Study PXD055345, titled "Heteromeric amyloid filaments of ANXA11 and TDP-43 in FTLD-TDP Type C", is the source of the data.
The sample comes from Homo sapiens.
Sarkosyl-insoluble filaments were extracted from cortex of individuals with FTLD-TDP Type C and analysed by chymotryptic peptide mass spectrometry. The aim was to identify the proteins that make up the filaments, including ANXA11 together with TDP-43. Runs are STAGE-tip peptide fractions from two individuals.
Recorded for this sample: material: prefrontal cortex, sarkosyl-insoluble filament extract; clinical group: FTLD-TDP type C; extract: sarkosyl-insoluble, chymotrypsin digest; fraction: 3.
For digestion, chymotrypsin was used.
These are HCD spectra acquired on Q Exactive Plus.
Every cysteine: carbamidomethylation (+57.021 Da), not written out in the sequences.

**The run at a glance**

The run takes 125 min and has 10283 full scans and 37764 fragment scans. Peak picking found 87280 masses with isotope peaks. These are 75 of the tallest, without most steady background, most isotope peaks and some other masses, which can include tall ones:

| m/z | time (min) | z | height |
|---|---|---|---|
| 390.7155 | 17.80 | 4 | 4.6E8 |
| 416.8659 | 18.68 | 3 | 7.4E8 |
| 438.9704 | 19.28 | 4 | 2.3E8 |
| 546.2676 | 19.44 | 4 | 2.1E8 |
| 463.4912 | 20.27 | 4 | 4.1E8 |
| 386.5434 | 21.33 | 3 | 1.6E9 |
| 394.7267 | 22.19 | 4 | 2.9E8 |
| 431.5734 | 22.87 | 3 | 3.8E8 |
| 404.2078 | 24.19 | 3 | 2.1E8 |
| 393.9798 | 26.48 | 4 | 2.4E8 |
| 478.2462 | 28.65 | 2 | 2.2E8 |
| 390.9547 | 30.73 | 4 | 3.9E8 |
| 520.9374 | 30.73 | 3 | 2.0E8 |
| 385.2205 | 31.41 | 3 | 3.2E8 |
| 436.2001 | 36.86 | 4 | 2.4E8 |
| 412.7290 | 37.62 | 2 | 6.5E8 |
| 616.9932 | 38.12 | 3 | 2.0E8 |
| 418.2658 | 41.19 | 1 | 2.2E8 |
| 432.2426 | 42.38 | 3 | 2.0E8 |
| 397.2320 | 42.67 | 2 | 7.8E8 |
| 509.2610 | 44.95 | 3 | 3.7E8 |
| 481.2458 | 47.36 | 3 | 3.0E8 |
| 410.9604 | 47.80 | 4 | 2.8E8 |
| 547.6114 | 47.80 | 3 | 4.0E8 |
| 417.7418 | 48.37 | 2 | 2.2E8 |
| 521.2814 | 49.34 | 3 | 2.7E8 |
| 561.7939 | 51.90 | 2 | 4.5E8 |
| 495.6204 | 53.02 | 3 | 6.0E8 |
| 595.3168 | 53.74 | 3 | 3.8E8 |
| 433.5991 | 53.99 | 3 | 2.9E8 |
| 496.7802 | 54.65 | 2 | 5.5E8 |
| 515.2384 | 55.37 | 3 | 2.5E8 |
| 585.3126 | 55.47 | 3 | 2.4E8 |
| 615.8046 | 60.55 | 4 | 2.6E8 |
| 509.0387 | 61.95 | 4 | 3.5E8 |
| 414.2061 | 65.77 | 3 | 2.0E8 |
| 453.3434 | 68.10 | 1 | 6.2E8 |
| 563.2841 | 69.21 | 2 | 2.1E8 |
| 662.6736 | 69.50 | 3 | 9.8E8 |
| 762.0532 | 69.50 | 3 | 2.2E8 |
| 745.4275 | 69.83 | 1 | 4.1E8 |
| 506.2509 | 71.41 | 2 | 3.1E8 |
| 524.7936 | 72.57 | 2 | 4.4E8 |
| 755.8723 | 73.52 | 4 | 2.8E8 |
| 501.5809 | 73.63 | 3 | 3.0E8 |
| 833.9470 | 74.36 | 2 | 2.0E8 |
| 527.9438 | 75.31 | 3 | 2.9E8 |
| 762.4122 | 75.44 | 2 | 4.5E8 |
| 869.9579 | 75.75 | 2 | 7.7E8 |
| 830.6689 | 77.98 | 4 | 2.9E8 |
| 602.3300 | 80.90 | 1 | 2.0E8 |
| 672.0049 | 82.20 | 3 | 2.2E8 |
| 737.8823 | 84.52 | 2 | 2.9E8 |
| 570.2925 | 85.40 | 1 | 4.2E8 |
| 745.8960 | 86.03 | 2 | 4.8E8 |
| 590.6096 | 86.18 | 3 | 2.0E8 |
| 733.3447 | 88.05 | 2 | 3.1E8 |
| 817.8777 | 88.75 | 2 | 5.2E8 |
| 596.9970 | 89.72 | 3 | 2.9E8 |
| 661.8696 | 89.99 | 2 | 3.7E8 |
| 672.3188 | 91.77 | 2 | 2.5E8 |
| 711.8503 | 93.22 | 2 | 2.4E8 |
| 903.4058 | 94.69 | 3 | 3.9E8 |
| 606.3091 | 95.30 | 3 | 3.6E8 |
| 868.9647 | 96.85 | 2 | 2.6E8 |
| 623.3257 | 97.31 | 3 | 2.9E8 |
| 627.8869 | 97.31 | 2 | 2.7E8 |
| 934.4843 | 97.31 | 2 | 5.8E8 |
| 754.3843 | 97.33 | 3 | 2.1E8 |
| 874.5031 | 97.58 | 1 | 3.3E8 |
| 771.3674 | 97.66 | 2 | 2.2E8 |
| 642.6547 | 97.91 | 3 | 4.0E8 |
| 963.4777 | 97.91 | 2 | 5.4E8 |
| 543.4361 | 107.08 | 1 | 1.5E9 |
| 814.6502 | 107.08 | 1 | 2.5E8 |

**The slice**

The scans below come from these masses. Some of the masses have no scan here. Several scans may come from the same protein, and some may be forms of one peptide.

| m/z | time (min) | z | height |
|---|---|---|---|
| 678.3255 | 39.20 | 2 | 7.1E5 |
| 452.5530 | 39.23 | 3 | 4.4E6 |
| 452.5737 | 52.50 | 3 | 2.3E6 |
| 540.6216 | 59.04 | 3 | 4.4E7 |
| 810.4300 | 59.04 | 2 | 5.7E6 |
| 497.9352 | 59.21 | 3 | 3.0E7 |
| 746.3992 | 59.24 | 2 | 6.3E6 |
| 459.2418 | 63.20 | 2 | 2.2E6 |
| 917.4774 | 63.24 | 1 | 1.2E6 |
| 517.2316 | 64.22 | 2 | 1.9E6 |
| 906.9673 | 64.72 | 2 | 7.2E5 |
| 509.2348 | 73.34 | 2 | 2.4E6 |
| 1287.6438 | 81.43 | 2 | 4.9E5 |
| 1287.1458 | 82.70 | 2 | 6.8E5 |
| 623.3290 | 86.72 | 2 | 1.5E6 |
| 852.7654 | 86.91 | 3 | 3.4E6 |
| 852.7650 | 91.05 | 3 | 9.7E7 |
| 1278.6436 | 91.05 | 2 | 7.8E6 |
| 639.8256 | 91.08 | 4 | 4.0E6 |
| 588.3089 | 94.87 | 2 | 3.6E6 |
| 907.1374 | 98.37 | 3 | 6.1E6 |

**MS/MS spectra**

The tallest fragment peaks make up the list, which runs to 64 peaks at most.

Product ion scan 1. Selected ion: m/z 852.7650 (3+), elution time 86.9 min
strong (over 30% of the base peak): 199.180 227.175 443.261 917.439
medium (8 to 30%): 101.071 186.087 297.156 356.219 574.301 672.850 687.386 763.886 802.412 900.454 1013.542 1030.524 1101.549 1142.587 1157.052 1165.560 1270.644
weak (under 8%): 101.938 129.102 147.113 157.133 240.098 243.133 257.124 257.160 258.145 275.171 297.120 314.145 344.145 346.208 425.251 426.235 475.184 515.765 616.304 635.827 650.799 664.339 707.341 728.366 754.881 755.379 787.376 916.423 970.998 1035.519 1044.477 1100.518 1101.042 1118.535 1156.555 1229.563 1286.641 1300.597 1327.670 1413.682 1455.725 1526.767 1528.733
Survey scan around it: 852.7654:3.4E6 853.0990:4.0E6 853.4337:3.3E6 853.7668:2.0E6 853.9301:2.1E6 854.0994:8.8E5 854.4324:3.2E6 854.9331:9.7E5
Proposed sequence: LIEMEQRLEQGQAIDDLMPAQK (99%)
Labelled peaks:
101.071	immonium Q
129.102	y1-H2O
147.113	y1
186.087	QG internal
199.180	a2
227.175	b2
243.133	IE internal
257.124	GQA internal
257.160	y2-H2O
258.145	y2-NH3
275.171	y2
297.156	PAQ internal
314.145	QGQ internal
344.145	IDD internal
346.208	y3
356.219	b3
425.251	y4-H2O
426.235	y4-NH3
443.261	y4
475.184	DDLM internal
515.765	y9++
574.301	y5
616.304	b5
635.827	b10++
664.339	b11++
687.386	y6
728.366	b12++
754.881	b13-H2O++
755.379	b13-NH3++
763.886	b13++
802.412	y7
900.454	b7
917.439	y8
970.998	y17++
1013.542	b8
1030.524	y9
1035.519	y18++
1101.042	y19++
1142.587	b9
1156.555	y20-H2O++
1157.052	y20-NH3++
1165.560	y20++
1270.644	b10
1286.641	y12
1327.670	b11
1455.725	b12
1526.767	b13

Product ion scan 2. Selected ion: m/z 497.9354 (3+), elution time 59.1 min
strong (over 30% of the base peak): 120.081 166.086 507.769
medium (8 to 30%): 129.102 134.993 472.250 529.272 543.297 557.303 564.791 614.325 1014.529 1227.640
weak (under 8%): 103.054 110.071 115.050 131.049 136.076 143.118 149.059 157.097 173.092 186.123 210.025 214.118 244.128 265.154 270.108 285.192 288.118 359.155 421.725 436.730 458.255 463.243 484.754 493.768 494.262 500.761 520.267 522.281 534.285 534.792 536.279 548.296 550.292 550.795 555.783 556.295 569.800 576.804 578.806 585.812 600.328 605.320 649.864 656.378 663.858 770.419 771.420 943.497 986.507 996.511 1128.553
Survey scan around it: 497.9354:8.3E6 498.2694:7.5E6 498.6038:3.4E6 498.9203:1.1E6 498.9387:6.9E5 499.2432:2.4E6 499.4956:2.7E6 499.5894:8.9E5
Proposed sequence: KRGTGGVDTAAVGGVF (99%)
Labelled peaks:
115.050	GG internal
120.081	immonium F
129.102	GV-CO internal
157.097	GV internal
166.086	y1
173.092	TA internal
214.118	GGV internal
244.128	TAA internal
265.154	y2
270.108	DTA-H2O internal
288.118	DTA internal
359.155	DTAA internal
436.730	b9++
463.243	b10-H2O++
472.250	b10++
507.769	b11++
548.296	b12-H2O++
557.303	b12++
576.804	b13-H2O++
585.812	b13++
605.320	b14-H2O++
614.325	b14++
656.378	b7
663.858	b15++
943.497	b10
996.511	b11-H2O
1014.529	b11
1227.640	b14

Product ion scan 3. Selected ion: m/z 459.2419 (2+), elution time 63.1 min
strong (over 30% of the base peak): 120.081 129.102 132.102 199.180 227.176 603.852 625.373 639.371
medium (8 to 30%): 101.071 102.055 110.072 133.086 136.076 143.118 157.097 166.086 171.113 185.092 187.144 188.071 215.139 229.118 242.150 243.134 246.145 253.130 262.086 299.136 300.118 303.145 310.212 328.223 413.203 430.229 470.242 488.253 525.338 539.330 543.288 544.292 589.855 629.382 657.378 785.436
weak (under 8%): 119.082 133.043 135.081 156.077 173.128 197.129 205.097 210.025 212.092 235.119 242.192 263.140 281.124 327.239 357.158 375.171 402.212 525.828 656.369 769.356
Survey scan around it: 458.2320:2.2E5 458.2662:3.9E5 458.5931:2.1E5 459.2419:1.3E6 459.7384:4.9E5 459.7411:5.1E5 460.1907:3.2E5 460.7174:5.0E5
Proposed sequence: ILTCPSNL (98%)
Labelled peaks:
132.102	y1
133.043	immonium C(cam)
199.180	a2
227.176	b2
229.118	y2-NH3
246.145	y2
281.124	PSN-H2O internal
299.136	PSN internal
310.212	b3-H2O
328.223	b3
357.158	LTC-H2O internal
375.171	LTC internal
413.203	y4-NH3
430.229	y4
470.242	b4-H2O
488.253	b4
769.356	b7-NH3

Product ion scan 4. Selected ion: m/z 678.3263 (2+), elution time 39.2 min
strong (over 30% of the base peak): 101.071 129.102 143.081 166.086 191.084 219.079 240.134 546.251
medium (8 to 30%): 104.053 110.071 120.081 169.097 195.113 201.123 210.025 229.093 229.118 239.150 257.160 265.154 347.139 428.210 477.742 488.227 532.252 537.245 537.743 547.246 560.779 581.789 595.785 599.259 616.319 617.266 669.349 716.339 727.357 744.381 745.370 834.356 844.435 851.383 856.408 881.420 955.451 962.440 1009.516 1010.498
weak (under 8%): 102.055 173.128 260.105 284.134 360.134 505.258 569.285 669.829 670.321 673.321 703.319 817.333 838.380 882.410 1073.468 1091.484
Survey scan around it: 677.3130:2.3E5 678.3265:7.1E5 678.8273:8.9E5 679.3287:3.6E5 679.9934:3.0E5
Proposed sequence: SMQKGGNMKEVF (99%)
Labelled peaks:
101.071	immonium Q
102.055	immonium E
104.053	immonium M
120.081	immonium F
166.086	y1
191.084	a2
201.123	EV-CO internal
219.079	b2
229.093	GGN internal
229.118	EV internal
257.160	QK internal
260.105	MQ internal
265.154	y2
347.139	b3
360.134	GGNM internal
505.258	y9++
532.252	b5
537.245	b10-H2O++
537.743	b10-NH3++
546.251	b10++
560.779	y10-NH3++
569.285	y10++
595.785	b11++
703.319	b7
817.333	b8-NH3
834.356	b8
881.420	y8
962.440	b9
1009.516	y9
1091.484	b10

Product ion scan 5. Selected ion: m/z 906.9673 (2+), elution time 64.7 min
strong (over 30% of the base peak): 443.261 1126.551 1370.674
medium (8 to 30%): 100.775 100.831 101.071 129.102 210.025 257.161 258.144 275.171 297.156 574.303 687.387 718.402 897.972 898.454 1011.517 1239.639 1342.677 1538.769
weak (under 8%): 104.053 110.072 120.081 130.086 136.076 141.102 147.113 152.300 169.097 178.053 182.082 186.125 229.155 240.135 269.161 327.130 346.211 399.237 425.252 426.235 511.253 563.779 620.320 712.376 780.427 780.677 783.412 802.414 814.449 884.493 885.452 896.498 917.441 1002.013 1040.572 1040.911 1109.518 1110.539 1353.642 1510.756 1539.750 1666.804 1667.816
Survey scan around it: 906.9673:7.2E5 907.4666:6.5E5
Relative to scan 1, the neutral mass is about 743.35 Da lighter. The peaks in common include that scan's y1, y2, y3, y4, y5, y6, y7 and y8. Moved by the same mass: that scan's b9 to 399.237 (b3 here), b12 to 712.376 (b6 here), b13 to 783.412 (b7 here).
Proposed sequence: RLEQGQAIDDLMPAQK (99%)
Labelled peaks:
101.071	immonium Q
104.053	immonium M
129.102	y1-H2O
130.086	y1-NH3
141.102	PA-CO internal
147.113	y1
169.097	PA internal
257.161	y2-H2O
258.144	y2-NH3
275.171	y2
297.156	PAQ internal
346.211	y3
399.237	b3
425.252	y4-H2O
426.235	y4-NH3
443.261	y4
563.779	b10++
574.303	y5
620.320	b11++
687.387	y6
712.376	b6
783.412	b7
802.414	y7
896.498	b8
897.972	parent-H2O++
898.454	parent-NH3++
917.441	y8
1011.517	b9
1109.518	b10-NH3
1126.551	b10
1239.639	b11
1342.677	a12
1353.642	b12-NH3
1370.674	b12
1538.769	b14

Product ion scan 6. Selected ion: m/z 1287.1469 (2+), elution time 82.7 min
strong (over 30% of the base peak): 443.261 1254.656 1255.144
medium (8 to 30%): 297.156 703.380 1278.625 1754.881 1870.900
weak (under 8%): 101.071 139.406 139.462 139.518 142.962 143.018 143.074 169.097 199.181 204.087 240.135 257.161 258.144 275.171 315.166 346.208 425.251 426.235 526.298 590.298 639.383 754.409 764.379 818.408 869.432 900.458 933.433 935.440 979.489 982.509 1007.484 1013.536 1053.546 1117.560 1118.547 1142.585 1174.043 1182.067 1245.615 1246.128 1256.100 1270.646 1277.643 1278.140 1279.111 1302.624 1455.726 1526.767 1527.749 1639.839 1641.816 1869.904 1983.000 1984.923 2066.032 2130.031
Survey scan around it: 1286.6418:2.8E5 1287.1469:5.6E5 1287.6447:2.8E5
Proposed sequence: LIEMEQRLEQGQAIDDLM[Oxidation]PAQK as its M+1 isotope (99%)
Labelled peaks:
101.071	immonium Q
199.181	a2
257.161	y2-H2O
258.144	y2-NH3
275.171	y2
297.156	PAQ internal
346.208	y3
425.251	y4-H2O
426.235	y4-NH3
443.261	y4
526.298	y5-CH4SO
590.298	y5
639.383	y6-CH4SO
703.380	y6
754.409	y7-CH4SO
818.408	y7
869.432	b15-NH3++
900.458	b7
933.433	y8
935.440	b16++
1013.536	b8
1117.560	y10
1142.585	b9
1245.615	y11
1270.646	b10
1277.643	parent-H2O++
1278.140	parent-NH3++
1302.624	y12
1455.726	b12
1526.767	b13
1639.839	b14
1754.881	b15
1869.904	b16
1870.900	b16 13C
1983.000	b17
2066.032	b18-CH4SO
2130.031	b18

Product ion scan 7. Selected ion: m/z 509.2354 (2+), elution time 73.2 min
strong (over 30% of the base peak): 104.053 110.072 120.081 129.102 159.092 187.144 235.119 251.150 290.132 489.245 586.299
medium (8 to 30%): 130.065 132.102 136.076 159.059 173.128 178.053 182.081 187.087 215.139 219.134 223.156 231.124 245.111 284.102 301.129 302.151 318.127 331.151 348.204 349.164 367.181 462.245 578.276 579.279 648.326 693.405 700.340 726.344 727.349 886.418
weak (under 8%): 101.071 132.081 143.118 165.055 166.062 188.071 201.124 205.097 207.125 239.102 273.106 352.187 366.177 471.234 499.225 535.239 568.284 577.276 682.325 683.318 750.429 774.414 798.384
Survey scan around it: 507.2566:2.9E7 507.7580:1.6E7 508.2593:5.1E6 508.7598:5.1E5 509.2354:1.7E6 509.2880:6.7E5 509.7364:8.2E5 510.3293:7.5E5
Proposed sequence: MWNPHLGY (99%)
Labelled peaks:
104.053	immonium M
110.072	immonium H
136.076	immonium Y
159.092	immonium W
182.081	y1
239.102	y2
290.132	a2
318.127	b2
348.204	PHL internal
349.164	NPH internal
352.187	y3
462.245	NPHL internal
471.234	y4-H2O
489.245	y4
535.239	WNPH internal
586.299	y5
683.318	y6-NH3
700.340	y6
886.418	y7

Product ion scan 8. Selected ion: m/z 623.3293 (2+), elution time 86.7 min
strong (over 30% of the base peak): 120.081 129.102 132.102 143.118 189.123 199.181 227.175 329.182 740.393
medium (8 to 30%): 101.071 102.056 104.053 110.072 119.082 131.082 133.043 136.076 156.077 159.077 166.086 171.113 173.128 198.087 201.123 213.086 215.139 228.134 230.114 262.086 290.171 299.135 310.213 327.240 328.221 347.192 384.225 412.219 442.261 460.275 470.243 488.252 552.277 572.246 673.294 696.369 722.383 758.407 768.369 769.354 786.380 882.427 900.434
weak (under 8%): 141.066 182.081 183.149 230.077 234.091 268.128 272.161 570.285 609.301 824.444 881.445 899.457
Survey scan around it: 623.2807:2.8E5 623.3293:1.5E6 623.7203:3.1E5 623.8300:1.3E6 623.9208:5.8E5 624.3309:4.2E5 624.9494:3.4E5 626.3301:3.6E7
Relative to scan 3, this peptide measures about 328.17 Da heavier. Shared peaks include scan 3's b2, b3, b4 and y1. Shifted by that mass: that scan's y4 to 758.407 (y8 here).
Proposed sequence: ILTCPSNLGTGL (99%)
Labelled peaks:
131.082	GT-CO internal
132.102	y1
133.043	immonium C(cam)
141.066	GT-H2O internal
159.077	GT internal
171.113	y2-H2O
189.123	y2
199.181	a2
215.139	LT internal
227.175	b2
228.134	NL internal
234.091	TC-CO internal
262.086	TC internal
272.161	y3-H2O
290.171	y3
299.135	PSN internal
310.213	b3-H2O
328.221	b3
329.182	y4-H2O
347.192	y4
412.219	PSNL internal
442.261	y5-H2O
460.275	y5
470.243	b4-H2O
488.252	b4
570.285	PSNLGT internal
740.393	y8-H2O
758.407	y8
768.369	b7-H2O
769.354	b7-NH3
786.380	b7
881.445	b8-H2O
882.427	b8-NH3
899.457	b8
900.434	y9-H2O

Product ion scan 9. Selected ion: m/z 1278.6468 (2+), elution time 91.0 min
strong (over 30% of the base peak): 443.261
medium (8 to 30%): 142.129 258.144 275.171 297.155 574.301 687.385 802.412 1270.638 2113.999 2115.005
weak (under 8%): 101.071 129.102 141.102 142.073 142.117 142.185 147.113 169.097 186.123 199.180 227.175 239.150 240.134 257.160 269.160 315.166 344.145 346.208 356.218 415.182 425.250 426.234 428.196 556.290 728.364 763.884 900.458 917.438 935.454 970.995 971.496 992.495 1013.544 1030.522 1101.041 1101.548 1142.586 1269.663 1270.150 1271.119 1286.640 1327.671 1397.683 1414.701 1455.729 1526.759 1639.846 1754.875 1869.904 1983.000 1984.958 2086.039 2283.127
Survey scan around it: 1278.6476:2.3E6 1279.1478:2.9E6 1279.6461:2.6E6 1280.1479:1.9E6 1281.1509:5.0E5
The same neutral mass as scan 1, in a different charge state, but 4 min later. Recurring here: that scan's y5, y6, y7, y8, y9, y12, y17++ and y19++.
Proposed sequence: LIEMEQRLEQGQAIDDLMPAQK (99%)
Labelled peaks:
101.071	immonium Q
129.102	y1-H2O
141.102	PA-CO internal
147.113	y1
169.097	PA internal
199.180	a2
227.175	b2
257.160	y2-H2O
258.144	y2-NH3
275.171	y2
297.155	PAQ internal
344.145	IDD internal
346.208	y3
356.218	b3
415.182	AIDD internal
425.250	y4-H2O
426.234	y4-NH3
428.196	MPAQ internal
443.261	y4
574.301	y5
687.385	y6
728.364	b12++
763.884	b13++
802.412	y7
900.458	b7
917.438	y8
935.454	b16++
970.995	y17++
971.496	y17++ 13C
1013.544	b8
1030.522	y9
1101.041	y19++
1142.586	b9
1270.638	b10
1286.640	y12
1327.671	b11
1397.683	y13-NH3
1414.701	y13
1455.729	b12
1526.759	b13
1639.846	b14
1754.875	b15
1869.904	b16
1983.000	b17

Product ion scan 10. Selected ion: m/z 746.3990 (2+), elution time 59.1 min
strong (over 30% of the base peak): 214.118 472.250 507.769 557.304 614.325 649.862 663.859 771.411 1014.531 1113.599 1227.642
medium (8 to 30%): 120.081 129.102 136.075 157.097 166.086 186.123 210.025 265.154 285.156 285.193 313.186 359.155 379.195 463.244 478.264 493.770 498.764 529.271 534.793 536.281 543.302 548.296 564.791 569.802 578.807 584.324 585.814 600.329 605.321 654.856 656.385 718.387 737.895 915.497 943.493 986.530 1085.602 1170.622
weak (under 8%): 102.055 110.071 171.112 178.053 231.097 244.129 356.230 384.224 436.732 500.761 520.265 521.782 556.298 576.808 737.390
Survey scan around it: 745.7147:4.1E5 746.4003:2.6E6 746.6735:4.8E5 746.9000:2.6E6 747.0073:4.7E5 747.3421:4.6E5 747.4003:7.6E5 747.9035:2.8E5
Same neutral mass as scan 2, in a different charge state and at about the same time. Recurring here: that scan's b11++, b12++, b13++, b14, b14++, b15++, y1 and y2.
Proposed sequence: KRGTGGVDTAAVGGVF (99%)
Labelled peaks:
120.081	immonium F
129.102	GV-CO internal
157.097	GV internal
166.086	y1
171.112	AV internal
214.118	GGV internal
244.129	TAA internal
265.154	y2
285.156	AVGG internal
313.186	VGGV internal
359.155	DTAA internal
379.195	y4
436.732	b9++
463.244	b10-H2O++
472.250	b10++
478.264	y5
498.764	b11-H2O++
507.769	b11++
548.296	b12-H2O++
557.304	b12++
576.808	b13-H2O++
585.814	b13++
605.321	b14-H2O++
614.325	b14++
654.856	b15-H2O++
656.385	b7
663.859	b15++
737.390	parent-H2O++
737.895	parent-H2O++ 13C
771.411	b8
915.497	a10
943.493	b10
986.530	a11
1014.531	b11
1085.602	a12
1113.599	b12
1170.622	b13
1227.642	b14

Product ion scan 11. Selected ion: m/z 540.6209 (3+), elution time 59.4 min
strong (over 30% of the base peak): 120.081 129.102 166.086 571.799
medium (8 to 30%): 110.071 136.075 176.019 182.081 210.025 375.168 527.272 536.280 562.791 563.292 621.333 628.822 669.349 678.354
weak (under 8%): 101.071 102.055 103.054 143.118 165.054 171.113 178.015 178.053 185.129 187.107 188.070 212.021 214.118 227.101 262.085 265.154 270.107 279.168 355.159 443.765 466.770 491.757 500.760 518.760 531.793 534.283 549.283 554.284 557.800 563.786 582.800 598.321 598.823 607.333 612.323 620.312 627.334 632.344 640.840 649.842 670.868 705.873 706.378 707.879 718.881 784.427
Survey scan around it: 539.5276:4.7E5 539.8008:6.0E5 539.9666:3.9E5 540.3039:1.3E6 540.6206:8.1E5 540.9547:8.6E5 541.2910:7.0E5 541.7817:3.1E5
Compared with scan 2, the neutral mass is about 128.06 Da heavier. Shared peaks include scan 2's y1 and y2. Shifted by that mass, divided by the ion's charge: scan 2's b9++ to 500.760 (b10++ here), b10++ to 536.280 (b11++ here), b11++ to 571.799 (b12++ here), b12++ to 621.333 (b13++ here), b13++ to 649.842 (b14++ here).
Proposed sequence: QKRGTGGVDTAAVGGVF (90%)
Labelled peaks:
101.071	a1
120.081	b2-H2O++
143.118	AV-CO internal
166.086	y1
171.113	AV internal
214.118	GGV internal
265.154	y2
491.757	b10-H2O++
500.760	b10++
527.272	b11-H2O++
536.280	b11++
562.791	b12-H2O++
563.292	b12-H2O++ 13C
571.799	b12++
612.323	b13-H2O++
621.333	b13++
640.840	b14-H2O++
649.842	b14++
669.349	b15-H2O++
678.354	b15++
718.881	b16-H2O++

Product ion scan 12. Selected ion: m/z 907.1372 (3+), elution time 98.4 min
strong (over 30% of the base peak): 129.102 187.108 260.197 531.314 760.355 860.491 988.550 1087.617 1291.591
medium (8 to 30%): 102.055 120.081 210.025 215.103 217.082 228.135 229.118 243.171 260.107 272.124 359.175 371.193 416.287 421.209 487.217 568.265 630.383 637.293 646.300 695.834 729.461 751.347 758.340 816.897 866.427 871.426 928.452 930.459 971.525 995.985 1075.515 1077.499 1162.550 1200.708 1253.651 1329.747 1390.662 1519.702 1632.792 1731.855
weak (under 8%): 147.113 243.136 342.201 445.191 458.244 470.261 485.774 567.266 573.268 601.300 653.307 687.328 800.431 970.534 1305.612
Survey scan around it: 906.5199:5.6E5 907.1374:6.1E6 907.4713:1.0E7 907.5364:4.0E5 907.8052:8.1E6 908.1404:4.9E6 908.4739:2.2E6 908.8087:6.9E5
Proposed sequence: DVSNADRLGFSEVELVQMVVDGVKL (99%)
Labelled peaks:
102.055	immonium E
120.081	immonium F
187.108	a2
215.103	b2
217.082	SE internal
228.135	VQ internal
229.118	EV internal
243.136	EL internal
243.171	y2-NH3
260.107	QM internal
260.197	y2
272.124	VDG internal
342.201	VEL internal
359.175	VQM internal
371.193	VVDG internal
416.287	y4
445.191	SEVE internal
458.244	VQMV internal
470.261	ELVQ internal
485.774	y9-H2O++
487.217	b5
531.314	y5
573.268	b11-NH3++
630.383	y6
637.293	b12-H2O++
646.300	b12++
695.834	b13++
751.347	b14-H2O++
758.340	b7
760.355	b14++
816.897	b15++
860.491	y8
866.427	b16++
871.426	b8
928.452	b9
930.459	b17++
970.534	y9-H2O
971.525	y9-NH3
988.550	y9
995.985	b18++
1075.515	b10
1087.617	y10
1162.550	b11
1200.708	y11
1291.591	b12
1329.747	y12
1390.662	b13
1519.702	b14
1632.792	b15
1731.855	b16

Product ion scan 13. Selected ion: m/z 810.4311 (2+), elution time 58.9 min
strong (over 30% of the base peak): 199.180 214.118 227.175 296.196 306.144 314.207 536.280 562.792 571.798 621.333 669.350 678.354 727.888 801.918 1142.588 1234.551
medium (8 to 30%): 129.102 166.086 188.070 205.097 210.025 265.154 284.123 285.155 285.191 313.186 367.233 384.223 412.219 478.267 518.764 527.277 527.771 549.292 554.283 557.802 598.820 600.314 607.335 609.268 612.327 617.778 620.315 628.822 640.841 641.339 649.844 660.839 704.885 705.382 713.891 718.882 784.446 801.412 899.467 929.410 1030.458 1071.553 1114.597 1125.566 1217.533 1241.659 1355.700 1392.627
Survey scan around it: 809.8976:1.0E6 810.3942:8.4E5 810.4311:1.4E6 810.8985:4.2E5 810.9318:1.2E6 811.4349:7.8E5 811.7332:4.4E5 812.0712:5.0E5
Same neutral mass as scan 11, at another charge and at about the same time. Shared peaks include scan 11's b11++, b12++, b13++, b14++, b15++, y1 and y2.
Proposed sequence: QKRGTGGVDTAAVGGVF (99%)
Labelled peaks:
166.086	y1
214.118	GGV internal
265.154	y2
285.155	AVGG internal
313.186	VGGV internal
478.267	y5
527.277	b11-H2O++
527.771	b11-NH3++
536.280	b11++
562.792	b12-H2O++
571.798	b12++
612.327	b13-H2O++
621.333	b13++
640.841	b14-H2O++
641.339	b14-H2O++ 13C
649.844	b14++
669.350	b15-H2O++
678.354	b15++
718.882	b16-H2O++
727.888	b16++
784.446	b8
801.918	parent-NH3++
899.467	b9
1071.553	b11
1114.597	a12
1125.566	b12-NH3
1142.588	b12
1241.659	b13
1355.700	b15

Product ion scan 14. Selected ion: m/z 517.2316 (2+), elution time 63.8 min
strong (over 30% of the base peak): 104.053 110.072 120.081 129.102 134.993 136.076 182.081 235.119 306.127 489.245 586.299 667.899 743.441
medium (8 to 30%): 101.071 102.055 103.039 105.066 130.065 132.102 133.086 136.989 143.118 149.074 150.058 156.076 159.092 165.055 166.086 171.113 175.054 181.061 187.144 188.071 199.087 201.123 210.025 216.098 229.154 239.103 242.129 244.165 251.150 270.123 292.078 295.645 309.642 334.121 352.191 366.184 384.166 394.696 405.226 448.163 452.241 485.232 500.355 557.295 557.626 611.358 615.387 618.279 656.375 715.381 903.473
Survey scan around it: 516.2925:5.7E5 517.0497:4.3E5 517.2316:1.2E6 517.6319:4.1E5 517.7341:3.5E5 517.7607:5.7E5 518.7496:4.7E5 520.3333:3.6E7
Relative to scan 7, this peptide measures about 15.99 Da heavier. The peaks in common include that scan's y1, y2, y3, y4 and y5. Moved by the same mass: scan 7's b2 to 334.121.
Proposed sequence: M[Oxidation]WNPHLGY (99%)
Labelled peaks:
104.053	immonium M
110.072	immonium H
136.076	immonium Y
159.092	immonium W
182.081	y1
239.103	y2
270.123	b2-CH4SO
306.127	a2
334.121	b2
352.191	y3
384.166	b3-CH4SO
405.226	PHLG internal
448.163	b3
485.232	parent-CH4SO++
489.245	y4
586.299	y5
618.279	b5-CH4SO

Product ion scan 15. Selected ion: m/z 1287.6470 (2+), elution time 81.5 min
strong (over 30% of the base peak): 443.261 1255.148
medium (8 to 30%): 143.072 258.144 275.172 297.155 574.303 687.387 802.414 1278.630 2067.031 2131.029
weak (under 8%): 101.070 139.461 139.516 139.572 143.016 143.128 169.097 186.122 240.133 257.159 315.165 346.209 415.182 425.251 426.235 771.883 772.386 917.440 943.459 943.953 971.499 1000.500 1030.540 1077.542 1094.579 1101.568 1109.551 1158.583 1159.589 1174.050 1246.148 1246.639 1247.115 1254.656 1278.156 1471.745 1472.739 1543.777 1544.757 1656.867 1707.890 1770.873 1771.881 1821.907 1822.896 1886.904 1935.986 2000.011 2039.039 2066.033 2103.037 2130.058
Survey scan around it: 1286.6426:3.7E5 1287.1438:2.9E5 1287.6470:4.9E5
Proposed sequence: LIEM[Oxidation]EQRLEQGQAIDDLMPAQK as its M+2 isotope (90%); or LIEM[Oxidation]EQRLEQ[Deamidated]GQAIDDLMPAQK as its M+1 isotope (5%)
Labelled peaks (first sequence):
101.070	immonium Q
257.159	y2-H2O
258.144	y2-NH3
275.172	y2
297.155	PAQ internal
346.209	y3
415.182	AIDD internal
425.251	y4-H2O
426.235	y4-NH3
443.261	y4
574.303	y5
687.387	y6
771.883	b13++
772.386	b13++ 13C
802.414	y7
917.440	y8
943.459	b16++
943.953	b16++ 13C
1094.579	b9-CH4SO
1101.568	y10
1158.583	b9
1159.589	b9 13C
1770.873	b15
1771.881	b15 13C
1821.907	b16-CH4SO
1822.896	b16-CH4SO 13C
2066.033	b18-CH4SO
2067.031	b18-CH4SO 13C

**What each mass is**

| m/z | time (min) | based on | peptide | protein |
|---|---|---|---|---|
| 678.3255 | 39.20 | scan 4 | SMQKGGNMKEVF | CKB |
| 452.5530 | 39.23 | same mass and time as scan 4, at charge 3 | SMQKGGNMKEVF | CKB |
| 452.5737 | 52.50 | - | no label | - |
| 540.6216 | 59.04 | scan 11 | QKRGTGGVDTAAVGGVF | CKB |
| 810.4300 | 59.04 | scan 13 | QKRGTGGVDTAAVGGVF | CKB |
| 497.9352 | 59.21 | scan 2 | KRGTGGVDTAAVGGVF | CKB |
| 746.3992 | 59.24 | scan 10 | KRGTGGVDTAAVGGVF | CKB |
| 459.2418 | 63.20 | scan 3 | ILTCPSNL | CKB (or a close relative) |
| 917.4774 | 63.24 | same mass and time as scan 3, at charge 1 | ILTCPSNL | CKB (or a close relative) |
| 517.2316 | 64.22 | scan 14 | M[Oxidation]WNPHLGY | CKB |
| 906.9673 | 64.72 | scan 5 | RLEQGQAIDDLMPAQK | CKB |
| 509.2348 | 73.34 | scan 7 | MWNPHLGY | CKB |
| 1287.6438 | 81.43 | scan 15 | LIEM[Oxidation]EQRLEQGQAIDDLMPAQK as its M+2 isotope | CKB |
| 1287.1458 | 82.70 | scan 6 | LIEMEQRLEQGQAIDDLM[Oxidation]PAQK as its M+1 isotope | CKB |
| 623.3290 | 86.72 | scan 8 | ILTCPSNLGTGL | CKB (or a close relative) |
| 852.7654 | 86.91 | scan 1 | LIEMEQRLEQGQAIDDLMPAQK | CKB |
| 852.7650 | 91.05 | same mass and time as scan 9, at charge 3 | LIEMEQRLEQGQAIDDLMPAQK | CKB |
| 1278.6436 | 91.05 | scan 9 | LIEMEQRLEQGQAIDDLMPAQK | CKB |
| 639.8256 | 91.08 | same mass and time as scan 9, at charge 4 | LIEMEQRLEQGQAIDDLMPAQK | CKB |
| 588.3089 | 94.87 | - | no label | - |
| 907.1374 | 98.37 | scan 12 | DVSNADRLGFSEVELVQMVVDGVKL | CKB |

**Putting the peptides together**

- Scans 1, 2, 3, 4, 5, 6, 7, 8, 9, 10, 11, 12, 13, 14 and 15: 9 peptides of Creatine kinase B-type (CKB, P12277). These scans cover residues 239-250, 272-291 and 318-381 of its 381 residues. 2 of the peptides could also come from a close relative.